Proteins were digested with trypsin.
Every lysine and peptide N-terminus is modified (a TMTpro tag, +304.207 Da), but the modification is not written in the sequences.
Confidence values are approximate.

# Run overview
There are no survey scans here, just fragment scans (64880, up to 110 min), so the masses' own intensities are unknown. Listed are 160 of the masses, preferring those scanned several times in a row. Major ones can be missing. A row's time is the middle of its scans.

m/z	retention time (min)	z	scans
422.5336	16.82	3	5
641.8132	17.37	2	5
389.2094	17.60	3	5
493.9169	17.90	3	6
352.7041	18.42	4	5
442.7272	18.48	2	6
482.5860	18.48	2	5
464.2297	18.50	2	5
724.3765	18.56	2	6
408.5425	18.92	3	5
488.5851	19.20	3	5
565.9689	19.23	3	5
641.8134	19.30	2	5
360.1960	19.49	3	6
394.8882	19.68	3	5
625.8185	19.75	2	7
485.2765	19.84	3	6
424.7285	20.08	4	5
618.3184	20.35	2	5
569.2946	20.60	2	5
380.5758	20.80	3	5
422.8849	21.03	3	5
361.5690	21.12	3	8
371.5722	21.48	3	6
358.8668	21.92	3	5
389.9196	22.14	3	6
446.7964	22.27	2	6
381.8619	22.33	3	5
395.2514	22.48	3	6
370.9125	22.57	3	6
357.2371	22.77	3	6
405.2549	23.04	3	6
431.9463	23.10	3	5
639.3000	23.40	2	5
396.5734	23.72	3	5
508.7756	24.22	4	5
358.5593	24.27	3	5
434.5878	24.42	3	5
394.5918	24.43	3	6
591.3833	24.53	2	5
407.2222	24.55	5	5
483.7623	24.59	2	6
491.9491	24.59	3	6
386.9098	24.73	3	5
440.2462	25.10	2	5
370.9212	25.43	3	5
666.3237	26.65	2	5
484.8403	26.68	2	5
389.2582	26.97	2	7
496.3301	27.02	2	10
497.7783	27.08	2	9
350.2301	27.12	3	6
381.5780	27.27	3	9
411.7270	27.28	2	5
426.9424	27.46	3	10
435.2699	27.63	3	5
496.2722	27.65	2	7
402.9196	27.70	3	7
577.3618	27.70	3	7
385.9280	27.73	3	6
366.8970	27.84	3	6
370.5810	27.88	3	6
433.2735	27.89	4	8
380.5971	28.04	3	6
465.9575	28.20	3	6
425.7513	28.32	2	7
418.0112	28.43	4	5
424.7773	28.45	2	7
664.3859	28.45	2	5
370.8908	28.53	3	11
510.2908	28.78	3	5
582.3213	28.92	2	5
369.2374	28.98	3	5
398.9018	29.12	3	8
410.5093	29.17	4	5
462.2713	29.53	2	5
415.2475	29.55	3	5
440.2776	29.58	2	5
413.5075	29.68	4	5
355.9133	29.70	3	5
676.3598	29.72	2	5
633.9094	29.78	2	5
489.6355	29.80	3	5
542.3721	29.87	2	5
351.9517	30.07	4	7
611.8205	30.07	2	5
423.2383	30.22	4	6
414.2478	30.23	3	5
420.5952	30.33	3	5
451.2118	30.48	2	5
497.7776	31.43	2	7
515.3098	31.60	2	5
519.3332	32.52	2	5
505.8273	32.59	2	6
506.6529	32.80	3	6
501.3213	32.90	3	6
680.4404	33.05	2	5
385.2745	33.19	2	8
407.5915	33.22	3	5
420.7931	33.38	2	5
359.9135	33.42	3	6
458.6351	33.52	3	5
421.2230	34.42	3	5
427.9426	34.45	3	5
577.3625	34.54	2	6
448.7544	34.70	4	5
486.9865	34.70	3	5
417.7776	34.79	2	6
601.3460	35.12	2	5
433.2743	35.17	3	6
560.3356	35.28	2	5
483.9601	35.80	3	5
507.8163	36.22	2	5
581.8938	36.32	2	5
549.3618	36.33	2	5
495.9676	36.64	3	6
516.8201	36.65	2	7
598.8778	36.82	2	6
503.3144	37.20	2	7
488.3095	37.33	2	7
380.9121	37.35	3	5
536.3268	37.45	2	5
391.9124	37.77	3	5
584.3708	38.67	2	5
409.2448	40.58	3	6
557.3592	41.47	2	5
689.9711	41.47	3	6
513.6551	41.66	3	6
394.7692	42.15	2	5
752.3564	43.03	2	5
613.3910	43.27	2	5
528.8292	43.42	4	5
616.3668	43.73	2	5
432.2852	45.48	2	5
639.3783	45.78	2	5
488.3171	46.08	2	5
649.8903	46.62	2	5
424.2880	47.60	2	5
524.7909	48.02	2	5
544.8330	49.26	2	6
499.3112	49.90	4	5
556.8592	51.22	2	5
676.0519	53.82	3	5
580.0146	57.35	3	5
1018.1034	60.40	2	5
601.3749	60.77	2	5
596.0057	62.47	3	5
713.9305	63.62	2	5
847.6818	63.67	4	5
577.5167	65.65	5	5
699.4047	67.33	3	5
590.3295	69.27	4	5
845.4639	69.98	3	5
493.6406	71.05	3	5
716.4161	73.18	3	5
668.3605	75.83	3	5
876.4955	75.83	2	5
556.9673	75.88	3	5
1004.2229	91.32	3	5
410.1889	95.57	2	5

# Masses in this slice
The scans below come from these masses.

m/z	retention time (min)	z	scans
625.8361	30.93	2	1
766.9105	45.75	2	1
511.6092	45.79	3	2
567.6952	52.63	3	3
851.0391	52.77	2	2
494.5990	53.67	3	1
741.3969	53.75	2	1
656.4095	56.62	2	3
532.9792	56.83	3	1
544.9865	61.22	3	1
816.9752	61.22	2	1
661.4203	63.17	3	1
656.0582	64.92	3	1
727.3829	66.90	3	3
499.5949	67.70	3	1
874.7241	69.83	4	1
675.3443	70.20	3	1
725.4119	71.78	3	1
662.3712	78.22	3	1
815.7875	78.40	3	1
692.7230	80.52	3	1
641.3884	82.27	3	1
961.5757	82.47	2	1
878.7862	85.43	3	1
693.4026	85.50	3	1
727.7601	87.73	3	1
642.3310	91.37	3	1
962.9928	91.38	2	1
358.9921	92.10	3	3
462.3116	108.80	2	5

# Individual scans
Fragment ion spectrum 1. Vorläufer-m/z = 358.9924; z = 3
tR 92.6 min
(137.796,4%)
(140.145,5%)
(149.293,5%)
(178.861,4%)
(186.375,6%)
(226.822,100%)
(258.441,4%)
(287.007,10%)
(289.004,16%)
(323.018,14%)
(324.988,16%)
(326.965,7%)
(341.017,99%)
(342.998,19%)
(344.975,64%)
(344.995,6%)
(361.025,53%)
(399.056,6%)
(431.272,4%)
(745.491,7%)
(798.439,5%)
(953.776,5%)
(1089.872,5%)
Candidate sequences: unidentified

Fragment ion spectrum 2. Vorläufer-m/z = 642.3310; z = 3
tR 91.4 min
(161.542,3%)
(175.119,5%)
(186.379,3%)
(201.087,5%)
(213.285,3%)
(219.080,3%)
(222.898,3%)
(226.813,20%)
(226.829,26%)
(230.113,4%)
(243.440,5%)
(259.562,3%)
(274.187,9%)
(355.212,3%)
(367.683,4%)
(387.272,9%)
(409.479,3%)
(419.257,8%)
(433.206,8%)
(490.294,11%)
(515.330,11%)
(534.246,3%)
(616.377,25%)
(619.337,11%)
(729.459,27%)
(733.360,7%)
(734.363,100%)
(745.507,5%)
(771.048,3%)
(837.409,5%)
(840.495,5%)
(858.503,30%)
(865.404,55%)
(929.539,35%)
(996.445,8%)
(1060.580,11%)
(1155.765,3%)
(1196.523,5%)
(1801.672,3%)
Candidate sequences: {"NAEDMMAELTQLVR": "high, 99%"}
Fragment ions:
| m/z | ion |
|---|---|
| 175.119 | y1 |
| 201.087 | int(AE) |
| 230.113 | int(TQ) |
| 274.187 | y2 |
| 387.272 | y3 |
| 419.257 | b1 |
| 490.294 | b2 |
| 515.330 | y4 |
| 616.377 | y5 |
| 619.337 | b3 |
| 729.459 | y6 |
| 734.363 | b4 |
| 837.409 | a5 |
| 840.495 | y7-H2O |
| 858.503 | y7 |
| 865.404 | b5 |
| 929.539 | y8 |
| 996.445 | b6 |
| 1060.580 | y9 |
| 1196.523 | b8 |

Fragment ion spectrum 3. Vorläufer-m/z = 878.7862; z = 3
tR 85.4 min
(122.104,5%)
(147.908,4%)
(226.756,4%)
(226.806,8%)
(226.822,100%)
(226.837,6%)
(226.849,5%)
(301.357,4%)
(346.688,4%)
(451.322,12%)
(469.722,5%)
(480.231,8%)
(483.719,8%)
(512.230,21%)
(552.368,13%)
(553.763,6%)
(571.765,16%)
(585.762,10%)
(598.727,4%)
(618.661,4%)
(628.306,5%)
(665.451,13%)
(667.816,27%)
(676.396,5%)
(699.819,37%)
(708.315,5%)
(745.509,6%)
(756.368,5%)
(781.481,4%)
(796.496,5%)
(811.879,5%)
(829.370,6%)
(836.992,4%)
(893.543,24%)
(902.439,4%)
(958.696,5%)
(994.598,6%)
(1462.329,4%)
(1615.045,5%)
Candidate sequences: {"FM[+15.9949]DDHGFLDIETPMLTK": "high, 99%"}
Fragment ions:
| m/z | ion |
|---|---|
| 451.322 | y1 |
| 483.719 | b5 2+ |
| 512.230 | b6 2+ |
| 552.368 | y2 |
| 585.762 | b7 2+ |
| 665.451 | y3 |
| 699.819 | b9 2+ |
| 756.368 | b10 2+ |
| 796.496 | y4 |
| 811.879 | b11-H2O 2+ |
| 829.370 | b4 |
| 893.543 | y5 |
| 994.598 | y6 |

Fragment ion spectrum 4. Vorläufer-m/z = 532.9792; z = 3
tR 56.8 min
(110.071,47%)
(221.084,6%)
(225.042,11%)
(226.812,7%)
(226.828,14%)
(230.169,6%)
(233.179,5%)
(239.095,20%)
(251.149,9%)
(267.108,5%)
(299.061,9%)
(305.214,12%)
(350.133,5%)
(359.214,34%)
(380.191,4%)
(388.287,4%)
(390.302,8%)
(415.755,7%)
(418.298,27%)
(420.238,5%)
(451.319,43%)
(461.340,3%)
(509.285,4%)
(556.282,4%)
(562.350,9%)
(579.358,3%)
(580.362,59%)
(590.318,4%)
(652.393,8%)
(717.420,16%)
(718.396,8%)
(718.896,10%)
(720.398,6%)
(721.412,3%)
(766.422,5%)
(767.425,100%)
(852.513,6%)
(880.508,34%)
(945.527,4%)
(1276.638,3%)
Candidate sequences: {"LYADLHEK": "high, 99%"}
Fragment ions:
| m/z | ion |
|---|---|
| 110.071 | Imm-H |
| 251.149 | int(LH) |
| 267.108 | int(HE) |
| 305.214 | whole tag |
| 350.133 | int(YAD) |
| 359.214 | y3 2+ |
| 380.191 | int(LHE) |
| 390.302 | a1 |
| 415.755 | y4 2+ |
| 418.298 | b1 |
| 451.319 | y1 |
| 509.285 | b6 2+ |
| 562.350 | y2-H2O |
| 580.362 | y2 |
| 590.318 | y7 2+ |
| 652.393 | b3 |
| 717.420 | y3 |
| 767.425 | b4 |
| 852.513 | a5 |
| 880.508 | b5 |
| 945.527 | y5 |

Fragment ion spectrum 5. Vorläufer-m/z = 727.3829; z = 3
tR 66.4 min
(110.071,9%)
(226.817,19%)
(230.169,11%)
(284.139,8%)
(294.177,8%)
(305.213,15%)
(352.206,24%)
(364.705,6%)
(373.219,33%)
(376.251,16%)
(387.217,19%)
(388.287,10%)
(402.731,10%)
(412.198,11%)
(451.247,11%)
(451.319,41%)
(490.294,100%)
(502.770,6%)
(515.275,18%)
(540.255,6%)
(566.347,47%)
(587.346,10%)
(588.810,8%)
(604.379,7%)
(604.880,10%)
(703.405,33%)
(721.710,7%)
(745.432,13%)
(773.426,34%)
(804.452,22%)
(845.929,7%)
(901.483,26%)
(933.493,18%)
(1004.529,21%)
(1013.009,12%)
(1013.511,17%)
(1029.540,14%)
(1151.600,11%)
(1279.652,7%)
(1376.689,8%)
Candidate sequences: {"ANPWQQFAETHN[+0.9840]K": "high, 99%"}
Fragment ions:
| m/z | ion |
|---|---|
| 110.071 | Imm-H |
| 284.139 | int(PW) |
| 305.213 | whole tag |
| 352.206 | y3 2+ |
| 376.251 | b1 |
| 402.731 | y4 2+ |
| 412.198 | int(PWQ) |
| 451.319 | y1 |
| 490.294 | b2 |
| 502.770 | y6 2+ |
| 540.255 | int(PWQQ) |
| 566.347 | y2 |
| 587.346 | b3 |
| 703.405 | y3 |
| 721.710 | p-NH3 3+ |
| 745.432 | a4 |
| 773.426 | b4 |
| 804.452 | y4 |
| 845.929 | y11 2+ |
| 901.483 | b5 |
| 933.493 | y5 |
| 1004.529 | y6 |
| 1029.540 | b6 |
| 1151.600 | y7 |
| 1279.652 | y8 |
| 1376.689 | b9 |

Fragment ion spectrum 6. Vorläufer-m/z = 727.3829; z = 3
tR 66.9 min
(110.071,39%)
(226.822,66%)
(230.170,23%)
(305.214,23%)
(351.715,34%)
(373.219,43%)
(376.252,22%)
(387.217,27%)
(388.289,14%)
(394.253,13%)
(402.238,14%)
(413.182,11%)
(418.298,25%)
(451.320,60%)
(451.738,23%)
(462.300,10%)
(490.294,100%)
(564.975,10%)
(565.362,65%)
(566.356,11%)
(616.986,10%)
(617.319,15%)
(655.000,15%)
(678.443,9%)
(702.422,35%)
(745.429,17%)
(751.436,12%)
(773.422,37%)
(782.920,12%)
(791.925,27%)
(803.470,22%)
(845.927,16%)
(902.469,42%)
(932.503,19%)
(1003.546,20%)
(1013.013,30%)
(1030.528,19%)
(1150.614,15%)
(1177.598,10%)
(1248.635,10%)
The same precursor as scan 5 and at about the same time. A modification may sit on another residue here, which would move the fragments between the two sites. The peaks in common include that scan's b1, b2, b4, y1 and y11 2+.
Candidate sequences: {"ANPWQ[+0.9840]QFAETHNK": "high, 98%"}
Fragment ions:
| m/z | ion |
|---|---|
| 110.071 | Imm-H |
| 305.214 | whole tag |
| 351.715 | y3 2+ |
| 376.252 | b1 |
| 402.238 | y4 2+ |
| 413.182 | int(PWQ[+0.9840]) |
| 451.320 | y1 |
| 462.300 | a2 |
| 490.294 | b2 |
| 565.362 | y2 |
| 702.422 | y3 |
| 745.429 | a4 |
| 773.422 | b4 |
| 803.470 | y4 |
| 845.927 | y11 2+ |
| 902.469 | b5 |
| 932.503 | y5 |
| 1003.546 | y6 |
| 1030.528 | b6 |
| 1150.614 | y7 |
| 1177.598 | b7 |
| 1248.635 | b8 |

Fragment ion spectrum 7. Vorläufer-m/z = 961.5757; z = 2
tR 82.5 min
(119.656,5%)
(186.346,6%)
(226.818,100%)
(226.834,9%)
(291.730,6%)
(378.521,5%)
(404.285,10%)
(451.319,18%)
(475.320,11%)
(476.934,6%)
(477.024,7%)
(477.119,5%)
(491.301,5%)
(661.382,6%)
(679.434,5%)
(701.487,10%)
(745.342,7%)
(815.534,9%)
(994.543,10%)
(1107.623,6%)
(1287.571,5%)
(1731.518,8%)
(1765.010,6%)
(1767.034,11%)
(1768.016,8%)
Candidate sequences: {"VALLNIGEEEVK": "high, 99%"}
Fragment ions:
| m/z | ion |
|---|---|
| 404.285 | b1 |
| 451.319 | y1 |
| 475.320 | b2 |
| 679.434 | y3 |
| 701.487 | b4 |
| 815.534 | b5 |
| 994.543 | y6 |
| 1107.623 | y7 |

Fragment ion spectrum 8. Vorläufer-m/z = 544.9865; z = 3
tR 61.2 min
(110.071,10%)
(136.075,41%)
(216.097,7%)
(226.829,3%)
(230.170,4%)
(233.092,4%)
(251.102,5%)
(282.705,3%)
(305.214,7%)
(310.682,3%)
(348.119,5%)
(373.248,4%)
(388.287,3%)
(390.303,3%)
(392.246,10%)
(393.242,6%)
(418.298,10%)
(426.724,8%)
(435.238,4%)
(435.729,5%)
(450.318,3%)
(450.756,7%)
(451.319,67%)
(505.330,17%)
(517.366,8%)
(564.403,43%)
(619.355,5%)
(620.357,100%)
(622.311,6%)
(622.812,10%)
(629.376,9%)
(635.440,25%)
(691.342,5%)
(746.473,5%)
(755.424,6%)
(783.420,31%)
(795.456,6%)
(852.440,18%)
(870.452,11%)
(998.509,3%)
Candidate sequences: {"SIDYSQALK": "high, 99%"}
Fragment ions:
| m/z | ion |
|---|---|
| 136.075 | Imm-Y |
| 216.097 | int(SQ) |
| 233.092 | int(YS-H2O) |
| 251.102 | int(YS) |
| 282.705 | y2 2+ |
| 305.214 | whole tag |
| 392.246 | b1 |
| 451.319 | y1 |
| 505.330 | b2 |
| 564.403 | y2 |
| 620.357 | b3 |
| 635.440 | y3 |
| 746.473 | y4-NH3 |
| 755.424 | a4 |
| 783.420 | b4 |
| 852.440 | b5-H2O |
| 870.452 | b5 |
| 998.509 | b6 |

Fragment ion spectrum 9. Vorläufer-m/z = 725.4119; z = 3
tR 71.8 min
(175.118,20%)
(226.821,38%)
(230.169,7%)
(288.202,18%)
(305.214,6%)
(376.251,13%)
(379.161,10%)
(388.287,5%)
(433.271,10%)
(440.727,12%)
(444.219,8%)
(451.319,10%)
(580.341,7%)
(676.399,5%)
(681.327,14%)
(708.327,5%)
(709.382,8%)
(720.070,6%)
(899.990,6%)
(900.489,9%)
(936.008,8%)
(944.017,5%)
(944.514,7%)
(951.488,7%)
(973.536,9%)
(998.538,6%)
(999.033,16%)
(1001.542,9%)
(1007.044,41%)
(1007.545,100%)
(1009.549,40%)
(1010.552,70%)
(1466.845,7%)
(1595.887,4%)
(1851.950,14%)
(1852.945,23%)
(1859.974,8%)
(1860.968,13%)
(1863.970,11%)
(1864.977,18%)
Candidate sequences: {"AGFENGAQFVKELR": "high, 99%"}
Fragment ions:
| m/z | ion |
|---|---|
| 175.118 | y1 |
| 288.202 | y2 |
| 305.214 | whole tag |
| 376.251 | b1 |
| 433.271 | b2 |
| 580.341 | b3 |
| 676.399 | y9 2+ |
| 709.382 | b4 |
| 899.990 | y13 2+ |
| 900.489 | y13 2+ 13C |
| 944.017 | b12 2+ |
| 944.514 | b12 2+ 13C |
| 951.488 | b7 |

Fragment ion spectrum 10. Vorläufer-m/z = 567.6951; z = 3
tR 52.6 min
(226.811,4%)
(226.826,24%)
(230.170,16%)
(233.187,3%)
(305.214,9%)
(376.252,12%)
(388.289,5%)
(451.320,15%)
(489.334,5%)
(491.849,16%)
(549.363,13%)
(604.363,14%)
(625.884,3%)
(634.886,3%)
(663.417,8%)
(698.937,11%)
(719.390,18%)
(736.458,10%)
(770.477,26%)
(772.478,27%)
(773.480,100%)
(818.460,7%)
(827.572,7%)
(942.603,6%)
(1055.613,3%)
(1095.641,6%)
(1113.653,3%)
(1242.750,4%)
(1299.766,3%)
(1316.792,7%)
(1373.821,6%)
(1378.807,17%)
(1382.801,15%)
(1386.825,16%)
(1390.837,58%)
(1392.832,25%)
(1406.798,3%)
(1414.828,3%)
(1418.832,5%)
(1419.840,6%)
Candidate sequences: {"ALDDVKK": "high, 99%"}
Fragment ions:
| m/z | ion |
|---|---|
| 305.214 | whole tag |
| 376.252 | b1 |
| 451.320 | y1 |
| 489.334 | b2 |
| 491.849 | y3 2+ |
| 549.363 | y4 2+ |
| 604.363 | b3 |
| 625.884 | b6 2+ |
| 663.417 | y6 2+ |
| 719.390 | b4 |
| 818.460 | b5 |

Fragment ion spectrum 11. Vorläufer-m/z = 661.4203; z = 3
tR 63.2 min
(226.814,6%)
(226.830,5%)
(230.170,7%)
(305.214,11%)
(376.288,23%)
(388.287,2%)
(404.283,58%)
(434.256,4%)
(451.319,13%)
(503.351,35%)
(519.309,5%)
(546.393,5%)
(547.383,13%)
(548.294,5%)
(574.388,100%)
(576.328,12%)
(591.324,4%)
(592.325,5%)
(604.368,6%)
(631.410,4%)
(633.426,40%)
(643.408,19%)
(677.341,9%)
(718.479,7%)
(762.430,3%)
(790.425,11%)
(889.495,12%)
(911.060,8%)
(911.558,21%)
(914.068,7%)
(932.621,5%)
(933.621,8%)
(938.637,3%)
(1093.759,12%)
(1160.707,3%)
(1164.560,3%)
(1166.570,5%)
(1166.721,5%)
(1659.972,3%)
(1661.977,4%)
Candidate sequences: {"EENLVPLKK": "fairly high, 90%"}
Fragment ions:
| m/z | ion |
|---|---|
| 305.214 | whole tag |
| 434.256 | b1 |
| 451.319 | y1 |
| 547.383 | y4 2+ |
| 677.341 | b3 |
| 762.430 | a4 |
| 790.425 | b4 |
| 889.495 | b5 |
| 1093.759 | y4 |

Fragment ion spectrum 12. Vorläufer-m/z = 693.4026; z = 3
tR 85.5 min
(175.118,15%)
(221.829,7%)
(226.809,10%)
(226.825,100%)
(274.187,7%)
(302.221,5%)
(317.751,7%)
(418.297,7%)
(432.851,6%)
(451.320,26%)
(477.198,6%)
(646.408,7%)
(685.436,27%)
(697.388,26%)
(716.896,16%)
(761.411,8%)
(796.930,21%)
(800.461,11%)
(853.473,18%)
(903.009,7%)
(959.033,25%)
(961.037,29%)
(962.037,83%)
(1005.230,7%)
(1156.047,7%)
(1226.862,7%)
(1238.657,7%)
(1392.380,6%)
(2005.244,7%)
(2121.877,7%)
Candidate sequences: {"LVEAYRELDQALVVR": "high, 99%"}
Fragment ions:
| m/z | ion |
|---|---|
| 175.118 | y1 |
| 274.187 | y2 |
| 418.297 | b1 |
| 646.408 | b3 |
| 685.436 | y6 |
| 697.388 | b9 2+ |
| 716.896 | y12 2+ |
| 761.411 | b10 2+ |
| 796.930 | b11 2+ |
| 800.461 | y7 |
| 853.473 | b12 2+ |
| 903.009 | b13 2+ |

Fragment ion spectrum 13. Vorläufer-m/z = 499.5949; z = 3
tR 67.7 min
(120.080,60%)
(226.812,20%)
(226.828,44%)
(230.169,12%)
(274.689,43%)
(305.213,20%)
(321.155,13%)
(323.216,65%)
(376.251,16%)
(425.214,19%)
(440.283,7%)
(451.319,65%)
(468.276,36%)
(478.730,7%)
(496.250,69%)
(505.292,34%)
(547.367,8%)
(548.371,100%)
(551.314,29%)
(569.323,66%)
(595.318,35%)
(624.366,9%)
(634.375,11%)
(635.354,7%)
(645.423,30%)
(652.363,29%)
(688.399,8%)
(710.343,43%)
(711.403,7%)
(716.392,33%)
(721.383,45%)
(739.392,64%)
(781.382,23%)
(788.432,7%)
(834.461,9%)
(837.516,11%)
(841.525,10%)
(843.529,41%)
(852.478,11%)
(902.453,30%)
Candidate sequences: {"YTFADVASYR": "high, 99%"}
Fragment ions:
| m/z | ion |
|---|---|
| 120.080 | Imm-F |
| 305.213 | whole tag |
| 321.155 | y2-NH3 |
| 425.214 | y3 |
| 440.283 | a1 |
| 468.276 | b1 |
| 496.250 | y4 |
| 551.314 | b2-H2O |
| 569.323 | b2 |
| 595.318 | y5 |
| 688.399 | a3 |
| 710.343 | y6 |
| 716.392 | b3 |
| 781.382 | y7 |
| 902.453 | b5 |
Probable co-eluting peptide: AEFSLPPK (3+), giving y1 451.319, b2 505.292, y2 548.371, y3 645.423, b3 652.363, b4 739.392, b5 852.478

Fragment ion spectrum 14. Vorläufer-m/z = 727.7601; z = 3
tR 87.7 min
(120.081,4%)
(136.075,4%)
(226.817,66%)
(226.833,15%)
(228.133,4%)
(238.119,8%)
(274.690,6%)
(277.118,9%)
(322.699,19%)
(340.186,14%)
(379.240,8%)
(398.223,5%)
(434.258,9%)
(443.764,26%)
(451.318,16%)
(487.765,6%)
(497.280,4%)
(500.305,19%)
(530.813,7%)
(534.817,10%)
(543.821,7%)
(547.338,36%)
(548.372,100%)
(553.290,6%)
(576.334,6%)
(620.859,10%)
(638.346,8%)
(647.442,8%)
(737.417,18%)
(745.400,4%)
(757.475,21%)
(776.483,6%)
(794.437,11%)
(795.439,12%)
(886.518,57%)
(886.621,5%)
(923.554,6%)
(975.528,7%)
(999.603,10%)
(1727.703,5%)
Candidate sequences: {"EIPIEISTAFEVPK": "high, 99%"}
Fragment ions:
| m/z | ion |
|---|---|
| 120.081 | Imm-F |
| 274.690 | y2 2+ |
| 277.118 | int(FE) |
| 340.186 | int(PIE) |
| 434.258 | b1 |
| 451.318 | y1 |
| 547.338 | b2 |
| 548.372 | y2 |
| 647.442 | y3 |
| 757.475 | b4 |
| 776.483 | y4 |
| 886.518 | b5 |
| 923.554 | y5 |
| 999.603 | b6 |

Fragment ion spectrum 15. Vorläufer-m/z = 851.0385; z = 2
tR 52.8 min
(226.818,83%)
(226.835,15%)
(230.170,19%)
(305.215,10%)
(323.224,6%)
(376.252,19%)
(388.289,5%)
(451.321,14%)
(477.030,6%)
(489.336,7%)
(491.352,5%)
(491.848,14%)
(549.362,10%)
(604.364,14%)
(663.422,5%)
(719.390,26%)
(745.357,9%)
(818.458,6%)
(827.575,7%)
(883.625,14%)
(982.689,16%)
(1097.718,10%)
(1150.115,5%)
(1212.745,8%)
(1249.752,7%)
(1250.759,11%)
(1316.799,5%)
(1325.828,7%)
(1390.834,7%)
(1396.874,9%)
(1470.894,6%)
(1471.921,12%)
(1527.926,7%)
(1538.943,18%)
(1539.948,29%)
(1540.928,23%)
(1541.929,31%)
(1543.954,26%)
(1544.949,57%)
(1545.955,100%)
The same neutral mass as scan 10, at another charge and at about the same time. Recurring here: that scan's b1, b2, b3, b4, b5, y1, y4 2+ and y6 2+.
Candidate sequences: {"ALDDVKK": "high, 99%"}
Fragment ions:
| m/z | ion |
|---|---|
| 305.215 | whole tag |
| 376.252 | b1 |
| 451.321 | y1 |
| 489.336 | b2 |
| 549.362 | y4 2+ |
| 604.364 | b3 |
| 663.422 | y6 2+ |
| 719.390 | b4 |
| 818.458 | b5 |
| 883.625 | y2 |
| 982.689 | y3 |
| 1097.718 | y4 |
| 1212.745 | y5 |
| 1250.759 | b6 |
| 1325.828 | y6 |

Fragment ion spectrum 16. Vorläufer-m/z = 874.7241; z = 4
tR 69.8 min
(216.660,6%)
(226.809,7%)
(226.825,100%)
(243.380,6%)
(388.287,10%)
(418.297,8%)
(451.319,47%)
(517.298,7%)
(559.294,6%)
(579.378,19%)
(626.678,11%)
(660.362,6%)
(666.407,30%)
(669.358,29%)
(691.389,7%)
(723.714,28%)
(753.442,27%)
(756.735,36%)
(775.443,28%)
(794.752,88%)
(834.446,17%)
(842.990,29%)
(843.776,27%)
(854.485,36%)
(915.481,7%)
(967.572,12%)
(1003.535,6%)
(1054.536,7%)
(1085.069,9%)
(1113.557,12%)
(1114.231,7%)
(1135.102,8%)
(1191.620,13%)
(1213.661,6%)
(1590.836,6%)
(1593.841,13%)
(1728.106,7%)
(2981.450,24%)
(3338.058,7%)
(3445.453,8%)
Candidate sequences: {"TVADTTHSKPTEEYVNFLTSSQK": "high, 99%"}
Fragment ions:
| m/z | ion |
|---|---|
| 451.319 | y1 |
| 517.298 | b9 3+ |
| 559.294 | b8 2+ |
| 579.378 | y2 |
| 666.407 | y3 |
| 669.358 | b13 3+ |
| 691.389 | b4 |
| 723.714 | b14 3+ |
| 753.442 | y4 |
| 756.735 | b15 3+ |
| 775.443 | b9 2+ |
| 794.752 | b16 3+ |
| 843.776 | b17 3+ |
| 854.485 | y5 |
| 967.572 | y6 |
| 1003.535 | b13 2+ |
| 1085.069 | b14 2+ |
| 1191.620 | b16 2+ |

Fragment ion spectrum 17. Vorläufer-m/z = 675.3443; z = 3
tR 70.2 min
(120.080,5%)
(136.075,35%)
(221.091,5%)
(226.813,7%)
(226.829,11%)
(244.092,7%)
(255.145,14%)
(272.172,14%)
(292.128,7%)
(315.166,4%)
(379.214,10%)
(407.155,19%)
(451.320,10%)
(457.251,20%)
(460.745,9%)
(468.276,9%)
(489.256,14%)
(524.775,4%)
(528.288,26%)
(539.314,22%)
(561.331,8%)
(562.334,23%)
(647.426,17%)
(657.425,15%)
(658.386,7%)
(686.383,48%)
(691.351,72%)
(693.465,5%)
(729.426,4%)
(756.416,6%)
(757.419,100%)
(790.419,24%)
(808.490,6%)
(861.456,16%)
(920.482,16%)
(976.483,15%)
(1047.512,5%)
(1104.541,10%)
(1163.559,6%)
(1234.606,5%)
Candidate sequences: {"YAFAYGADAVYAGQPR": "high, 99%"}
Fragment ions:
| m/z | ion |
|---|---|
| 120.080 | Imm-F |
| 136.075 | Imm-Y |
| 221.091 | int(YG) |
| 244.092 | int(GAD) |
| 255.145 | y2-NH3 |
| 272.172 | y2 |
| 292.128 | int(AYG) |
| 407.155 | int(YGAD) |
| 457.251 | y4 |
| 468.276 | b1 |
| 528.288 | y5 |
| 539.314 | b2 |
| 658.386 | a3 |
| 686.383 | b3 |
| 691.351 | y6 |
| 729.426 | a4 |
| 757.419 | b4 |
| 790.419 | y7 |
| 861.456 | y8 |
| 920.482 | b5 |
| 976.483 | y9 |
| 1047.512 | y10 |
| 1104.541 | y11 |
| 1163.559 | b8 |
| 1234.606 | b9 |

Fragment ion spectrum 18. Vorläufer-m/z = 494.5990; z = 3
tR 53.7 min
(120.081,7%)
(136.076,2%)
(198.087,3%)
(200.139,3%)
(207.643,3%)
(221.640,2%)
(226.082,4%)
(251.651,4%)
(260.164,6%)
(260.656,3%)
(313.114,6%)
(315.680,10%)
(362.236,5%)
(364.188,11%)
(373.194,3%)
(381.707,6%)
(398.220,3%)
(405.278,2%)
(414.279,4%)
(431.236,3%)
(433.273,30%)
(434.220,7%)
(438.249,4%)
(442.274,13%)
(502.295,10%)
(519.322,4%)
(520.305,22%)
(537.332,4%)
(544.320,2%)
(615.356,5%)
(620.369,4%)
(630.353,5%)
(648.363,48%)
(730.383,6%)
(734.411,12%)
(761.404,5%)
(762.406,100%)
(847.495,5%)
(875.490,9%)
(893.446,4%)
Candidate sequences: {"HFYDALQGAR": "fairly high, 90%"}
Fragment ions:
| m/z | ion |
|---|---|
| 120.081 | Imm-F |
| 136.076 | Imm-Y |
| 221.640 | b1 2+ |
| 414.279 | a1 |
| 431.236 | y4 |
| 434.220 | b4 2+ |
| 442.274 | b1 |
| 544.320 | y5 |
| 615.356 | y6 |
| 730.383 | y7 |
| 893.446 | y8 |

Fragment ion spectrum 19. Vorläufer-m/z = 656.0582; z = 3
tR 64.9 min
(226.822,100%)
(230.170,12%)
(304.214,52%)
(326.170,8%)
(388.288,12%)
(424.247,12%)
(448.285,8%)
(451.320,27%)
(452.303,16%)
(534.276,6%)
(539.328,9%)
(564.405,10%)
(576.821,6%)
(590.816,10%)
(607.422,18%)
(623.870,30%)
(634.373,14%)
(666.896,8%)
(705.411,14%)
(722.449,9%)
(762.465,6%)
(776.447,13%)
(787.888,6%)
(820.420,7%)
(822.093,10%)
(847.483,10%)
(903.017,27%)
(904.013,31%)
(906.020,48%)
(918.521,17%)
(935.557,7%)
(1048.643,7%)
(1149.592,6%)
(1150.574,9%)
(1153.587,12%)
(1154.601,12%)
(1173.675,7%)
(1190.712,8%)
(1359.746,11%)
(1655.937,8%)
Candidate sequences: {"TLDAAAALAAAN[+0.9840]KR": "high, 99%"}
Fragment ions:
| m/z | ion |
|---|---|
| 304.214 | y2 2+ |
| 424.247 | y5-NH3 2+ |
| 607.422 | y2 |
| 634.373 | b3 |
| 666.896 | y11 2+ |
| 705.411 | b4 |
| 722.449 | y3 |
| 776.447 | b5 |
| 847.483 | b6 |
| 918.521 | b7 |
| 935.557 | y6 |
| 1048.643 | y7 |
| 1173.675 | b10 |
| 1190.712 | y9 |
| 1359.746 | b12 |

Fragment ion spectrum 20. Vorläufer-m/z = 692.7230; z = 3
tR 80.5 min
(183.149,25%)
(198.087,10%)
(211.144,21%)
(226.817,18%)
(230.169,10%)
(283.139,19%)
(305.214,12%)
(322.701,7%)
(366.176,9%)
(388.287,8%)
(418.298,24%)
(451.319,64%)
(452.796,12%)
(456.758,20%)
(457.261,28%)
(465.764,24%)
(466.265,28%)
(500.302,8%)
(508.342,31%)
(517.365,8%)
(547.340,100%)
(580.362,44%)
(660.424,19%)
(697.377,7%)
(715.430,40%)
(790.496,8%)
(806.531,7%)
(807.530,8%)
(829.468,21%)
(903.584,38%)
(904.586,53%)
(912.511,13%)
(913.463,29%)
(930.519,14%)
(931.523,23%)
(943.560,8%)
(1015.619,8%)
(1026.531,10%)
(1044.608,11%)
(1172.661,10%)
Candidate sequences: {"FSSASEILSDNLGK": "fairly high, 90%"}
Fragment ions:
| m/z | ion |
|---|---|
| 305.214 | whole tag |
| 451.319 | y1 |
| 508.342 | y2 |
| 697.377 | b4 |
| 913.463 | b6 |
| 1026.531 | b7 |
Probable co-eluting peptide: LEPANTLQPILEK (3+), giving b2 547.340, y2 580.362, b4 715.430, y4 806.531, b5 829.468, y5 903.584, b6 930.519

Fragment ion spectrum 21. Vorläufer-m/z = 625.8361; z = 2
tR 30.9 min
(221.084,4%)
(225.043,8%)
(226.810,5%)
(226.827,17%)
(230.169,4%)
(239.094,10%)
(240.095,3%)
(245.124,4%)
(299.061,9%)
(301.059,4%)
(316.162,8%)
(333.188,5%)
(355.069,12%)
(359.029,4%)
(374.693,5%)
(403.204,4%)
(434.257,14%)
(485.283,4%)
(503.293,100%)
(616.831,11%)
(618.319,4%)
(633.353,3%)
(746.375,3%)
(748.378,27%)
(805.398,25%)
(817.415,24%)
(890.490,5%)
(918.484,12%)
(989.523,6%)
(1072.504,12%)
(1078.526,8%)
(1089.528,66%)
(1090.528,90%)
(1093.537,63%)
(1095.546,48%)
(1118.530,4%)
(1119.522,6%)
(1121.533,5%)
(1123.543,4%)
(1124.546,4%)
Candidate sequences: {"EAQDGIASR": "high, 99%"}
Fragment ions:
| m/z | ion |
|---|---|
| 245.124 | y2-NH3 |
| 316.162 | y3-NH3 |
| 333.188 | y3 |
| 434.257 | b1 |
| 485.283 | y5-H2O |
| 503.293 | y5 |
| 616.831 | p-H2O 2+ |
| 618.319 | y6 |
| 633.353 | b3 |
| 746.375 | y7 |
| 748.378 | b4 |
| 805.398 | b5 |
| 817.415 | y8 |
| 890.490 | a6 |
| 918.484 | b6 |
| 989.523 | b7 |

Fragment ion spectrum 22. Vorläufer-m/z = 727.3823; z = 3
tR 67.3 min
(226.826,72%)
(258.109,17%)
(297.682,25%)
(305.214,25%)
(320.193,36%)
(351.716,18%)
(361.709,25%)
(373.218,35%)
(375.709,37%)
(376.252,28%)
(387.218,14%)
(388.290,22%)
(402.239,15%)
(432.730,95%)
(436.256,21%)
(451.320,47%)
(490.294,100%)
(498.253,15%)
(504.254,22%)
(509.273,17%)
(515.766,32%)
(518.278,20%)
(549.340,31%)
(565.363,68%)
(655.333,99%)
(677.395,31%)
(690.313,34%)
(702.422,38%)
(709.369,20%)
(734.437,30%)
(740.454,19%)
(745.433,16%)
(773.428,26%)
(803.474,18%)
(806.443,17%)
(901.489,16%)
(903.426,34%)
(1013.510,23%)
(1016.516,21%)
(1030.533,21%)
Same precursor as scan 5. A modification may sit on another residue here, which would move the fragments between the two sites. The peaks in common include that scan's b1, b2, b4, b5 and y1.
Candidate sequences: {"ANPWQQ[+0.9840]FAETHNK": "fairly high, 95%"}
Fragment ions:
| m/z | ion |
|---|---|
| 305.214 | whole tag |
| 351.716 | y3 2+ |
| 376.252 | b1 |
| 402.239 | y4 2+ |
| 451.320 | y1 |
| 490.294 | b2 |
| 565.363 | y2 |
| 702.422 | y3 |
| 745.433 | a4 |
| 773.428 | b4 |
| 803.474 | y4 |
| 901.489 | b5 |
| 1013.510 | b6-NH3 |
| 1030.533 | b6 |

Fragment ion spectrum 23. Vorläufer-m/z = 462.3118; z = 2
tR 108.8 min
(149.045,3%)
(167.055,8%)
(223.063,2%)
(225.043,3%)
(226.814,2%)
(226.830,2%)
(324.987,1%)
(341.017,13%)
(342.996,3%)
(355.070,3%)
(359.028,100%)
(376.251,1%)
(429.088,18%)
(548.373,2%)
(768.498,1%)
Candidate sequences: no peptide assigned

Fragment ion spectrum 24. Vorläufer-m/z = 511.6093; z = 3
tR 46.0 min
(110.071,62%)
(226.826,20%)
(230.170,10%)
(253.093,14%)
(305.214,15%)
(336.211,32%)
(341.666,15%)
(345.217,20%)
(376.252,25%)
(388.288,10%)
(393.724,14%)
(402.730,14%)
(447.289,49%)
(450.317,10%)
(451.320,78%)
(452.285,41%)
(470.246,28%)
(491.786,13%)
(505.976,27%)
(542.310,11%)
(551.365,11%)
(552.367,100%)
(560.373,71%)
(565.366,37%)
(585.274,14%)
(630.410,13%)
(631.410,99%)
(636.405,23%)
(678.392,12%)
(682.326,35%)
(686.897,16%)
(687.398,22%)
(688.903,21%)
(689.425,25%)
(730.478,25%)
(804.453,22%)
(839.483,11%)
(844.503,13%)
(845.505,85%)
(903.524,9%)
Candidate sequences: {"FIATNPDTHGR": "high, 99%"}
Fragment ions:
| m/z | ion |
|---|---|
| 110.071 | Imm-H |
| 305.214 | whole tag |
| 341.666 | y6 2+ |
| 452.285 | b1 |
| 470.246 | y4 |
| 565.366 | b2 |
| 585.274 | y5 |
| 636.405 | b3 |
| 682.326 | y6 |
Probable co-eluting peptide: AALAVDHTK (3+), giving b2 447.289, y1 451.320, y2 552.367, b3 560.373, b4 631.410, y3 689.425, b5 730.478, y4 804.453, b6 845.505, y5 903.524

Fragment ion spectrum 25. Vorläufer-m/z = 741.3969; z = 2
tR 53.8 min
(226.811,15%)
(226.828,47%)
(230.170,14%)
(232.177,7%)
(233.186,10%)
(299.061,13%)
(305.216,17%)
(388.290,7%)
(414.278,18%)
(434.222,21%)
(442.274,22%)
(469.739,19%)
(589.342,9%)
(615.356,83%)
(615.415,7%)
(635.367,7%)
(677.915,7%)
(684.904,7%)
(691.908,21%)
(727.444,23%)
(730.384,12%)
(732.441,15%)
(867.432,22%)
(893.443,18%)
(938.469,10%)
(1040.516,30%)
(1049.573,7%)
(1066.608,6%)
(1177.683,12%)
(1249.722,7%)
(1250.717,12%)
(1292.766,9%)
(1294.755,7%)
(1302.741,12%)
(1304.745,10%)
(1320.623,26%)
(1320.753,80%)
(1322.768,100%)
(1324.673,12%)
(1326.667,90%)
Same neutral mass as scan 18, at another charge and at about the same time. The peaks in common include that scan's b1, y6, y7 and y8.
Candidate sequences: {"HFYDALQGAR": "high, 99%"}
Fragment ions:
| m/z | ion |
|---|---|
| 305.216 | whole tag |
| 414.278 | a1 |
| 442.274 | b1 |
| 469.739 | b5 2+ |
| 589.342 | b2 |
| 615.356 | y6 |
| 730.384 | y7 |
| 867.432 | b4 |
| 893.443 | y8 |
| 938.469 | b5 |
| 1040.516 | y9 |

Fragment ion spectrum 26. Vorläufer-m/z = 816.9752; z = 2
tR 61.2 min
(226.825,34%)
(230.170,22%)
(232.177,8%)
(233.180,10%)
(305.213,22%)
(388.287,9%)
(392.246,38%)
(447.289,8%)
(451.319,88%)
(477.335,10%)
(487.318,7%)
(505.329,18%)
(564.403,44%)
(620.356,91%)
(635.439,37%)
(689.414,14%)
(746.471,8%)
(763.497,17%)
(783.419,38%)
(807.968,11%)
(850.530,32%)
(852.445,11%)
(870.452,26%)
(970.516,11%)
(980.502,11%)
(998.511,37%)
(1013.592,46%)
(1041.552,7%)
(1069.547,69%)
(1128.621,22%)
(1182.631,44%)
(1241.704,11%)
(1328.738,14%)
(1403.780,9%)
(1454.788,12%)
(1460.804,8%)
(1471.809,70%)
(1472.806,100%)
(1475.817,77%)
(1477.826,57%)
Same neutral mass as scan 8, at another charge and at about the same time. The peaks in common include that scan's b2, b3, b4, b5, b6, y1, y2 and y3.
Candidate sequences: {"SIDYSQALK": "high, 99%"}
Fragment ions:
| m/z | ion |
|---|---|
| 305.213 | whole tag |
| 392.246 | b1 |
| 451.319 | y1 |
| 477.335 | a2 |
| 487.318 | b2-H2O |
| 505.329 | b2 |
| 564.403 | y2 |
| 620.356 | b3 |
| 635.439 | y3 |
| 746.471 | y4-NH3 |
| 763.497 | y4 |
| 783.419 | b4 |
| 807.968 | p-H2O 2+ |
| 850.530 | y5 |
| 852.445 | b5-H2O |
| 870.452 | b5 |
| 970.516 | a6 |
| 980.502 | b6-H2O |
| 998.511 | b6 |
| 1013.592 | y6 |
| 1041.552 | a7 |
| 1069.547 | b7 |
| 1128.621 | y7 |
| 1182.631 | b8 |
| 1241.704 | y8 |

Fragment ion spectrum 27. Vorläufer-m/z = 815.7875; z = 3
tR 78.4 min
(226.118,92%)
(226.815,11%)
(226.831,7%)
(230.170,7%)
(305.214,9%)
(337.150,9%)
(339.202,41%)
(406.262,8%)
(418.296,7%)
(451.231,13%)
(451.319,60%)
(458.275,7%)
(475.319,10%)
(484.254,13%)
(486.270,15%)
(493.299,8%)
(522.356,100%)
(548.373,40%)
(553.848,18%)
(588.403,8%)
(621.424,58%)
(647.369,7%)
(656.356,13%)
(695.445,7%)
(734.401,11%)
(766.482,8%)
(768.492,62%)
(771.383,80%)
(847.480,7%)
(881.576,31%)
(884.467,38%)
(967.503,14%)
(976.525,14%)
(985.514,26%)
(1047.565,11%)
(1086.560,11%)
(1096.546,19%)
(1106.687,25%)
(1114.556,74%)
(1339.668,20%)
Candidate sequences: {"TSYDITEPQPQLFVAK": "high, 99%"}
Fragment ions:
| m/z | ion |
|---|---|
| 226.118 | int(PQ) |
| 305.214 | whole tag |
| 339.202 | int(PQL) |
| 406.262 | b1 |
| 451.231 | int(PQPQ) |
| 451.319 | y1 |
| 486.270 | int(PQLF) |
| 522.356 | y2 |
| 553.848 | y7 2+ |
| 621.424 | y3 |
| 656.356 | b3 |
| 768.492 | y4 |
| 771.383 | b4 |
| 881.576 | y5 |
| 884.467 | b5 |
| 967.503 | b6-H2O |
| 985.514 | b6 |
| 1086.560 | a7 |
| 1096.546 | b7-H2O |
| 1106.687 | y7 |
| 1114.556 | b7 |
| 1339.668 | b9 |

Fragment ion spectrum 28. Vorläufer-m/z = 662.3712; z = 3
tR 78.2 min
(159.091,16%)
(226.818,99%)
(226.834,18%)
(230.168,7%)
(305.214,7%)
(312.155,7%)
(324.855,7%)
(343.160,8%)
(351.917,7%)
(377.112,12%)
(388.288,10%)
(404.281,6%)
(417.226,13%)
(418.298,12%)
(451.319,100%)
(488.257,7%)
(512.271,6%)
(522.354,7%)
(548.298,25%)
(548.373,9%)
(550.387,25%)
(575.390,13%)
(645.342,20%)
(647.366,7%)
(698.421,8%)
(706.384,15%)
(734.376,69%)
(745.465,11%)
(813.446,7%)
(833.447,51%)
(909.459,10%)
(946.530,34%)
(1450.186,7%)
Candidate sequences: {"ENWVLLNDM[+15.9949]VK": "high, 99%"}
Fragment ions:
| m/z | ion |
|---|---|
| 159.091 | Imm-W |
| 305.214 | whole tag |
| 343.160 | int(LND) |
| 377.112 | int(NDM[+15.9949]) |
| 451.319 | y1 |
| 548.298 | b2 |
| 550.387 | y2 |
| 706.384 | a3 |
| 734.376 | b3 |
| 833.447 | b4 |
| 909.459 | y5-NH3 |
| 946.530 | b5 |

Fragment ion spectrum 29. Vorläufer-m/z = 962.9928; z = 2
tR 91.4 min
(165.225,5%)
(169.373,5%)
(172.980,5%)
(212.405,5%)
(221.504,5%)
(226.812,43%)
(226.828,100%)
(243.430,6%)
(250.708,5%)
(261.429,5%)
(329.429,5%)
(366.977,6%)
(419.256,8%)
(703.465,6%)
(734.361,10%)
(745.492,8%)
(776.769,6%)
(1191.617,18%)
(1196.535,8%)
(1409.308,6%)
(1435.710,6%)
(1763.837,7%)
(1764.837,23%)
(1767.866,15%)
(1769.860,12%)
The same neutral mass as scan 2, in a different charge state and at about the same time. The peaks in common include that scan's b1, b4 and b8.
Candidate sequences: {"NAEDMMAELTQLVR": "fairly high, 90%"}
Fragment ions:
| m/z | ion |
|---|---|
| 419.256 | b1 |
| 734.361 | b4 |
| 1191.617 | y10 |
| 1196.535 | b8 |
| 1435.710 | y12 |

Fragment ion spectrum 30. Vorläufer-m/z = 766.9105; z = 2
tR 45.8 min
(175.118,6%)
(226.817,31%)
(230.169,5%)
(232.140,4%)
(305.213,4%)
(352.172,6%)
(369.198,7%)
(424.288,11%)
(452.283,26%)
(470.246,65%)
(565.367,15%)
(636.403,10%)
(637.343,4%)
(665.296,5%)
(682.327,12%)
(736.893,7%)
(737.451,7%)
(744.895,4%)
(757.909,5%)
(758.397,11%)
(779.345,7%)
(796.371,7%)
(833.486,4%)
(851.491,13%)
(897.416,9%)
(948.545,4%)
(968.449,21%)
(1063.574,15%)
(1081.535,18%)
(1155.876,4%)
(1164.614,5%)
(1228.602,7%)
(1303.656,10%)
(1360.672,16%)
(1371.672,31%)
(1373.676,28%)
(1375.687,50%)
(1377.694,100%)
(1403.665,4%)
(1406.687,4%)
The same neutral mass as scan 24, at another charge and at about the same time. Shared peaks include that scan's b1, b2, b3, y4 and y6.
Candidate sequences: {"FIATNPDTHGR": "high, 99%"}
Fragment ions:
| m/z | ion |
|---|---|
| 175.118 | y1 |
| 232.140 | y2 |
| 305.213 | whole tag |
| 352.172 | y3-NH3 |
| 369.198 | y3 |
| 424.288 | a1 |
| 452.283 | b1 |
| 470.246 | y4 |
| 565.367 | b2 |
| 636.403 | b3 |
| 665.296 | y6-NH3 |
| 682.327 | y6 |
| 737.451 | b4 |
| 757.909 | p-H2O 2+ |
| 758.397 | p-NH3 2+ |
| 779.345 | y7-NH3 |
| 796.371 | y7 |
| 833.486 | b5-H2O |
| 851.491 | b5 |
| 897.416 | y8 |
| 948.545 | b6 |
| 968.449 | y9 |
| 1063.574 | b7 |
| 1081.535 | y10 |
| 1164.614 | b8 |

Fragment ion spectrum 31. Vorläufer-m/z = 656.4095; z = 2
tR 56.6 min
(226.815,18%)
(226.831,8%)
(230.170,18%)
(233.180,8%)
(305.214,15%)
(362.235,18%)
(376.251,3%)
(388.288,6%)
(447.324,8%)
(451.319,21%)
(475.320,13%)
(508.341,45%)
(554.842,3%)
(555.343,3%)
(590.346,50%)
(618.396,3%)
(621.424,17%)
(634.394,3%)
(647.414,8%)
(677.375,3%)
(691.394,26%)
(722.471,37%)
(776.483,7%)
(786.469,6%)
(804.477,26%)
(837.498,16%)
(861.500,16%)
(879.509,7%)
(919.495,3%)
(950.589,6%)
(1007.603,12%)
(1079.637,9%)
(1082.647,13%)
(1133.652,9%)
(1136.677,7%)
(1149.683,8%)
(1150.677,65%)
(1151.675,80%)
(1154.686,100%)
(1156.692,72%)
Candidate sequences: {"GIDTLGK": "high, 99%"}
Fragment ions:
| m/z | ion |
|---|---|
| 305.214 | whole tag |
| 362.235 | b1 |
| 447.324 | a2 |
| 451.319 | y1 |
| 475.320 | b2 |
| 508.341 | y2 |
| 590.346 | b3 |
| 621.424 | y3 |
| 691.394 | b4 |
| 722.471 | y4 |
| 776.483 | a5 |
| 786.469 | b5-H2O |
| 804.477 | b5 |
| 837.498 | y5 |
| 861.500 | b6 |
| 950.589 | y6 |

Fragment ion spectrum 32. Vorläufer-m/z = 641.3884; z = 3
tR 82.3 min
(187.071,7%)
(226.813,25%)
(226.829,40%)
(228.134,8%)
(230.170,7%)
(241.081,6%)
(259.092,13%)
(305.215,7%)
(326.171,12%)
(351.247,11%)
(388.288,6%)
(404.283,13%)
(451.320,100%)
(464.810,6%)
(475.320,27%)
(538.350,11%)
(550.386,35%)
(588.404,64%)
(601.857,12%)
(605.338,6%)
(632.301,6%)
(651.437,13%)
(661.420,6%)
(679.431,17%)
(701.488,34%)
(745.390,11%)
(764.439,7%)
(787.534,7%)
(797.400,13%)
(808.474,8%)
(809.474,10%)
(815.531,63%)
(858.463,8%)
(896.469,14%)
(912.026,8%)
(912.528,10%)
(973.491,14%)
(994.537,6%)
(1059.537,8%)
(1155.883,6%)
The same neutral mass as scan 7, in a different charge state and at about the same time. The peaks in common include that scan's b1, b2, b4, b5, y1, y3 and y6.
Candidate sequences: {"VALLNIGEEEVK": "high, 99%"}
Fragment ions:
| m/z | ion |
|---|---|
| 187.071 | int(GE) |
| 228.134 | int(LN) |
| 241.081 | int(EE-H2O) |
| 259.092 | int(EE) |
| 305.215 | whole tag |
| 404.283 | b1 |
| 451.320 | y1 |
| 475.320 | b2 |
| 550.386 | y2 |
| 588.404 | b3 |
| 661.420 | y3-H2O |
| 679.431 | y3 |
| 701.488 | b4 |
| 787.534 | a5 |
| 808.474 | y4 |
| 815.531 | b5 |
| 994.537 | y6 |

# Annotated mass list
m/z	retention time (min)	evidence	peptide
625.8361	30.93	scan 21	EAQDGIASR
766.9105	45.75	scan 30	FIATNPDTHGR
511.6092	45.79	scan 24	FIATNPDTHGR
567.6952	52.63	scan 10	ALDDVKK
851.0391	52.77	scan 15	ALDDVKK
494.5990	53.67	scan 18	HFYDALQGAR
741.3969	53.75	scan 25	HFYDALQGAR
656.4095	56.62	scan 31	GIDTLGK
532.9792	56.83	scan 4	LYADLHEK
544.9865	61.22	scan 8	SIDYSQALK
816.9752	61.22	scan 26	SIDYSQALK
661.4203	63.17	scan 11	EENLVPLKK
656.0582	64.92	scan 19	TLDAAAALAAAN[+0.9840]KR
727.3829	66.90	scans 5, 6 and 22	ANPWQQFAETHN[+0.9840]K
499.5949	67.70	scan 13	YTFADVASYR
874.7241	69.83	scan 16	TVADTTHSKPTEEYVNFLTSSQK
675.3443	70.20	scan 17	YAFAYGADAVYAGQPR
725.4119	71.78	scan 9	AGFENGAQFVKELR
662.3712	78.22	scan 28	ENWVLLNDM[+15.9949]VK
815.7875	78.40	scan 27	TSYDITEPQPQLFVAK
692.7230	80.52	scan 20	FSSASEILSDNLGK
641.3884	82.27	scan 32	VALLNIGEEEVK
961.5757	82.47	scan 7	VALLNIGEEEVK
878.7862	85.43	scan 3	FM[+15.9949]DDHGFLDIETPMLTK
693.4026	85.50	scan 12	LVEAYRELDQALVVR
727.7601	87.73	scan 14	EIPIEISTAFEVPK
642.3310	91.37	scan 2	NAEDMMAELTQLVR
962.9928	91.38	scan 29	NAEDMMAELTQLVR
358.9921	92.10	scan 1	unknown
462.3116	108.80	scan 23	unknown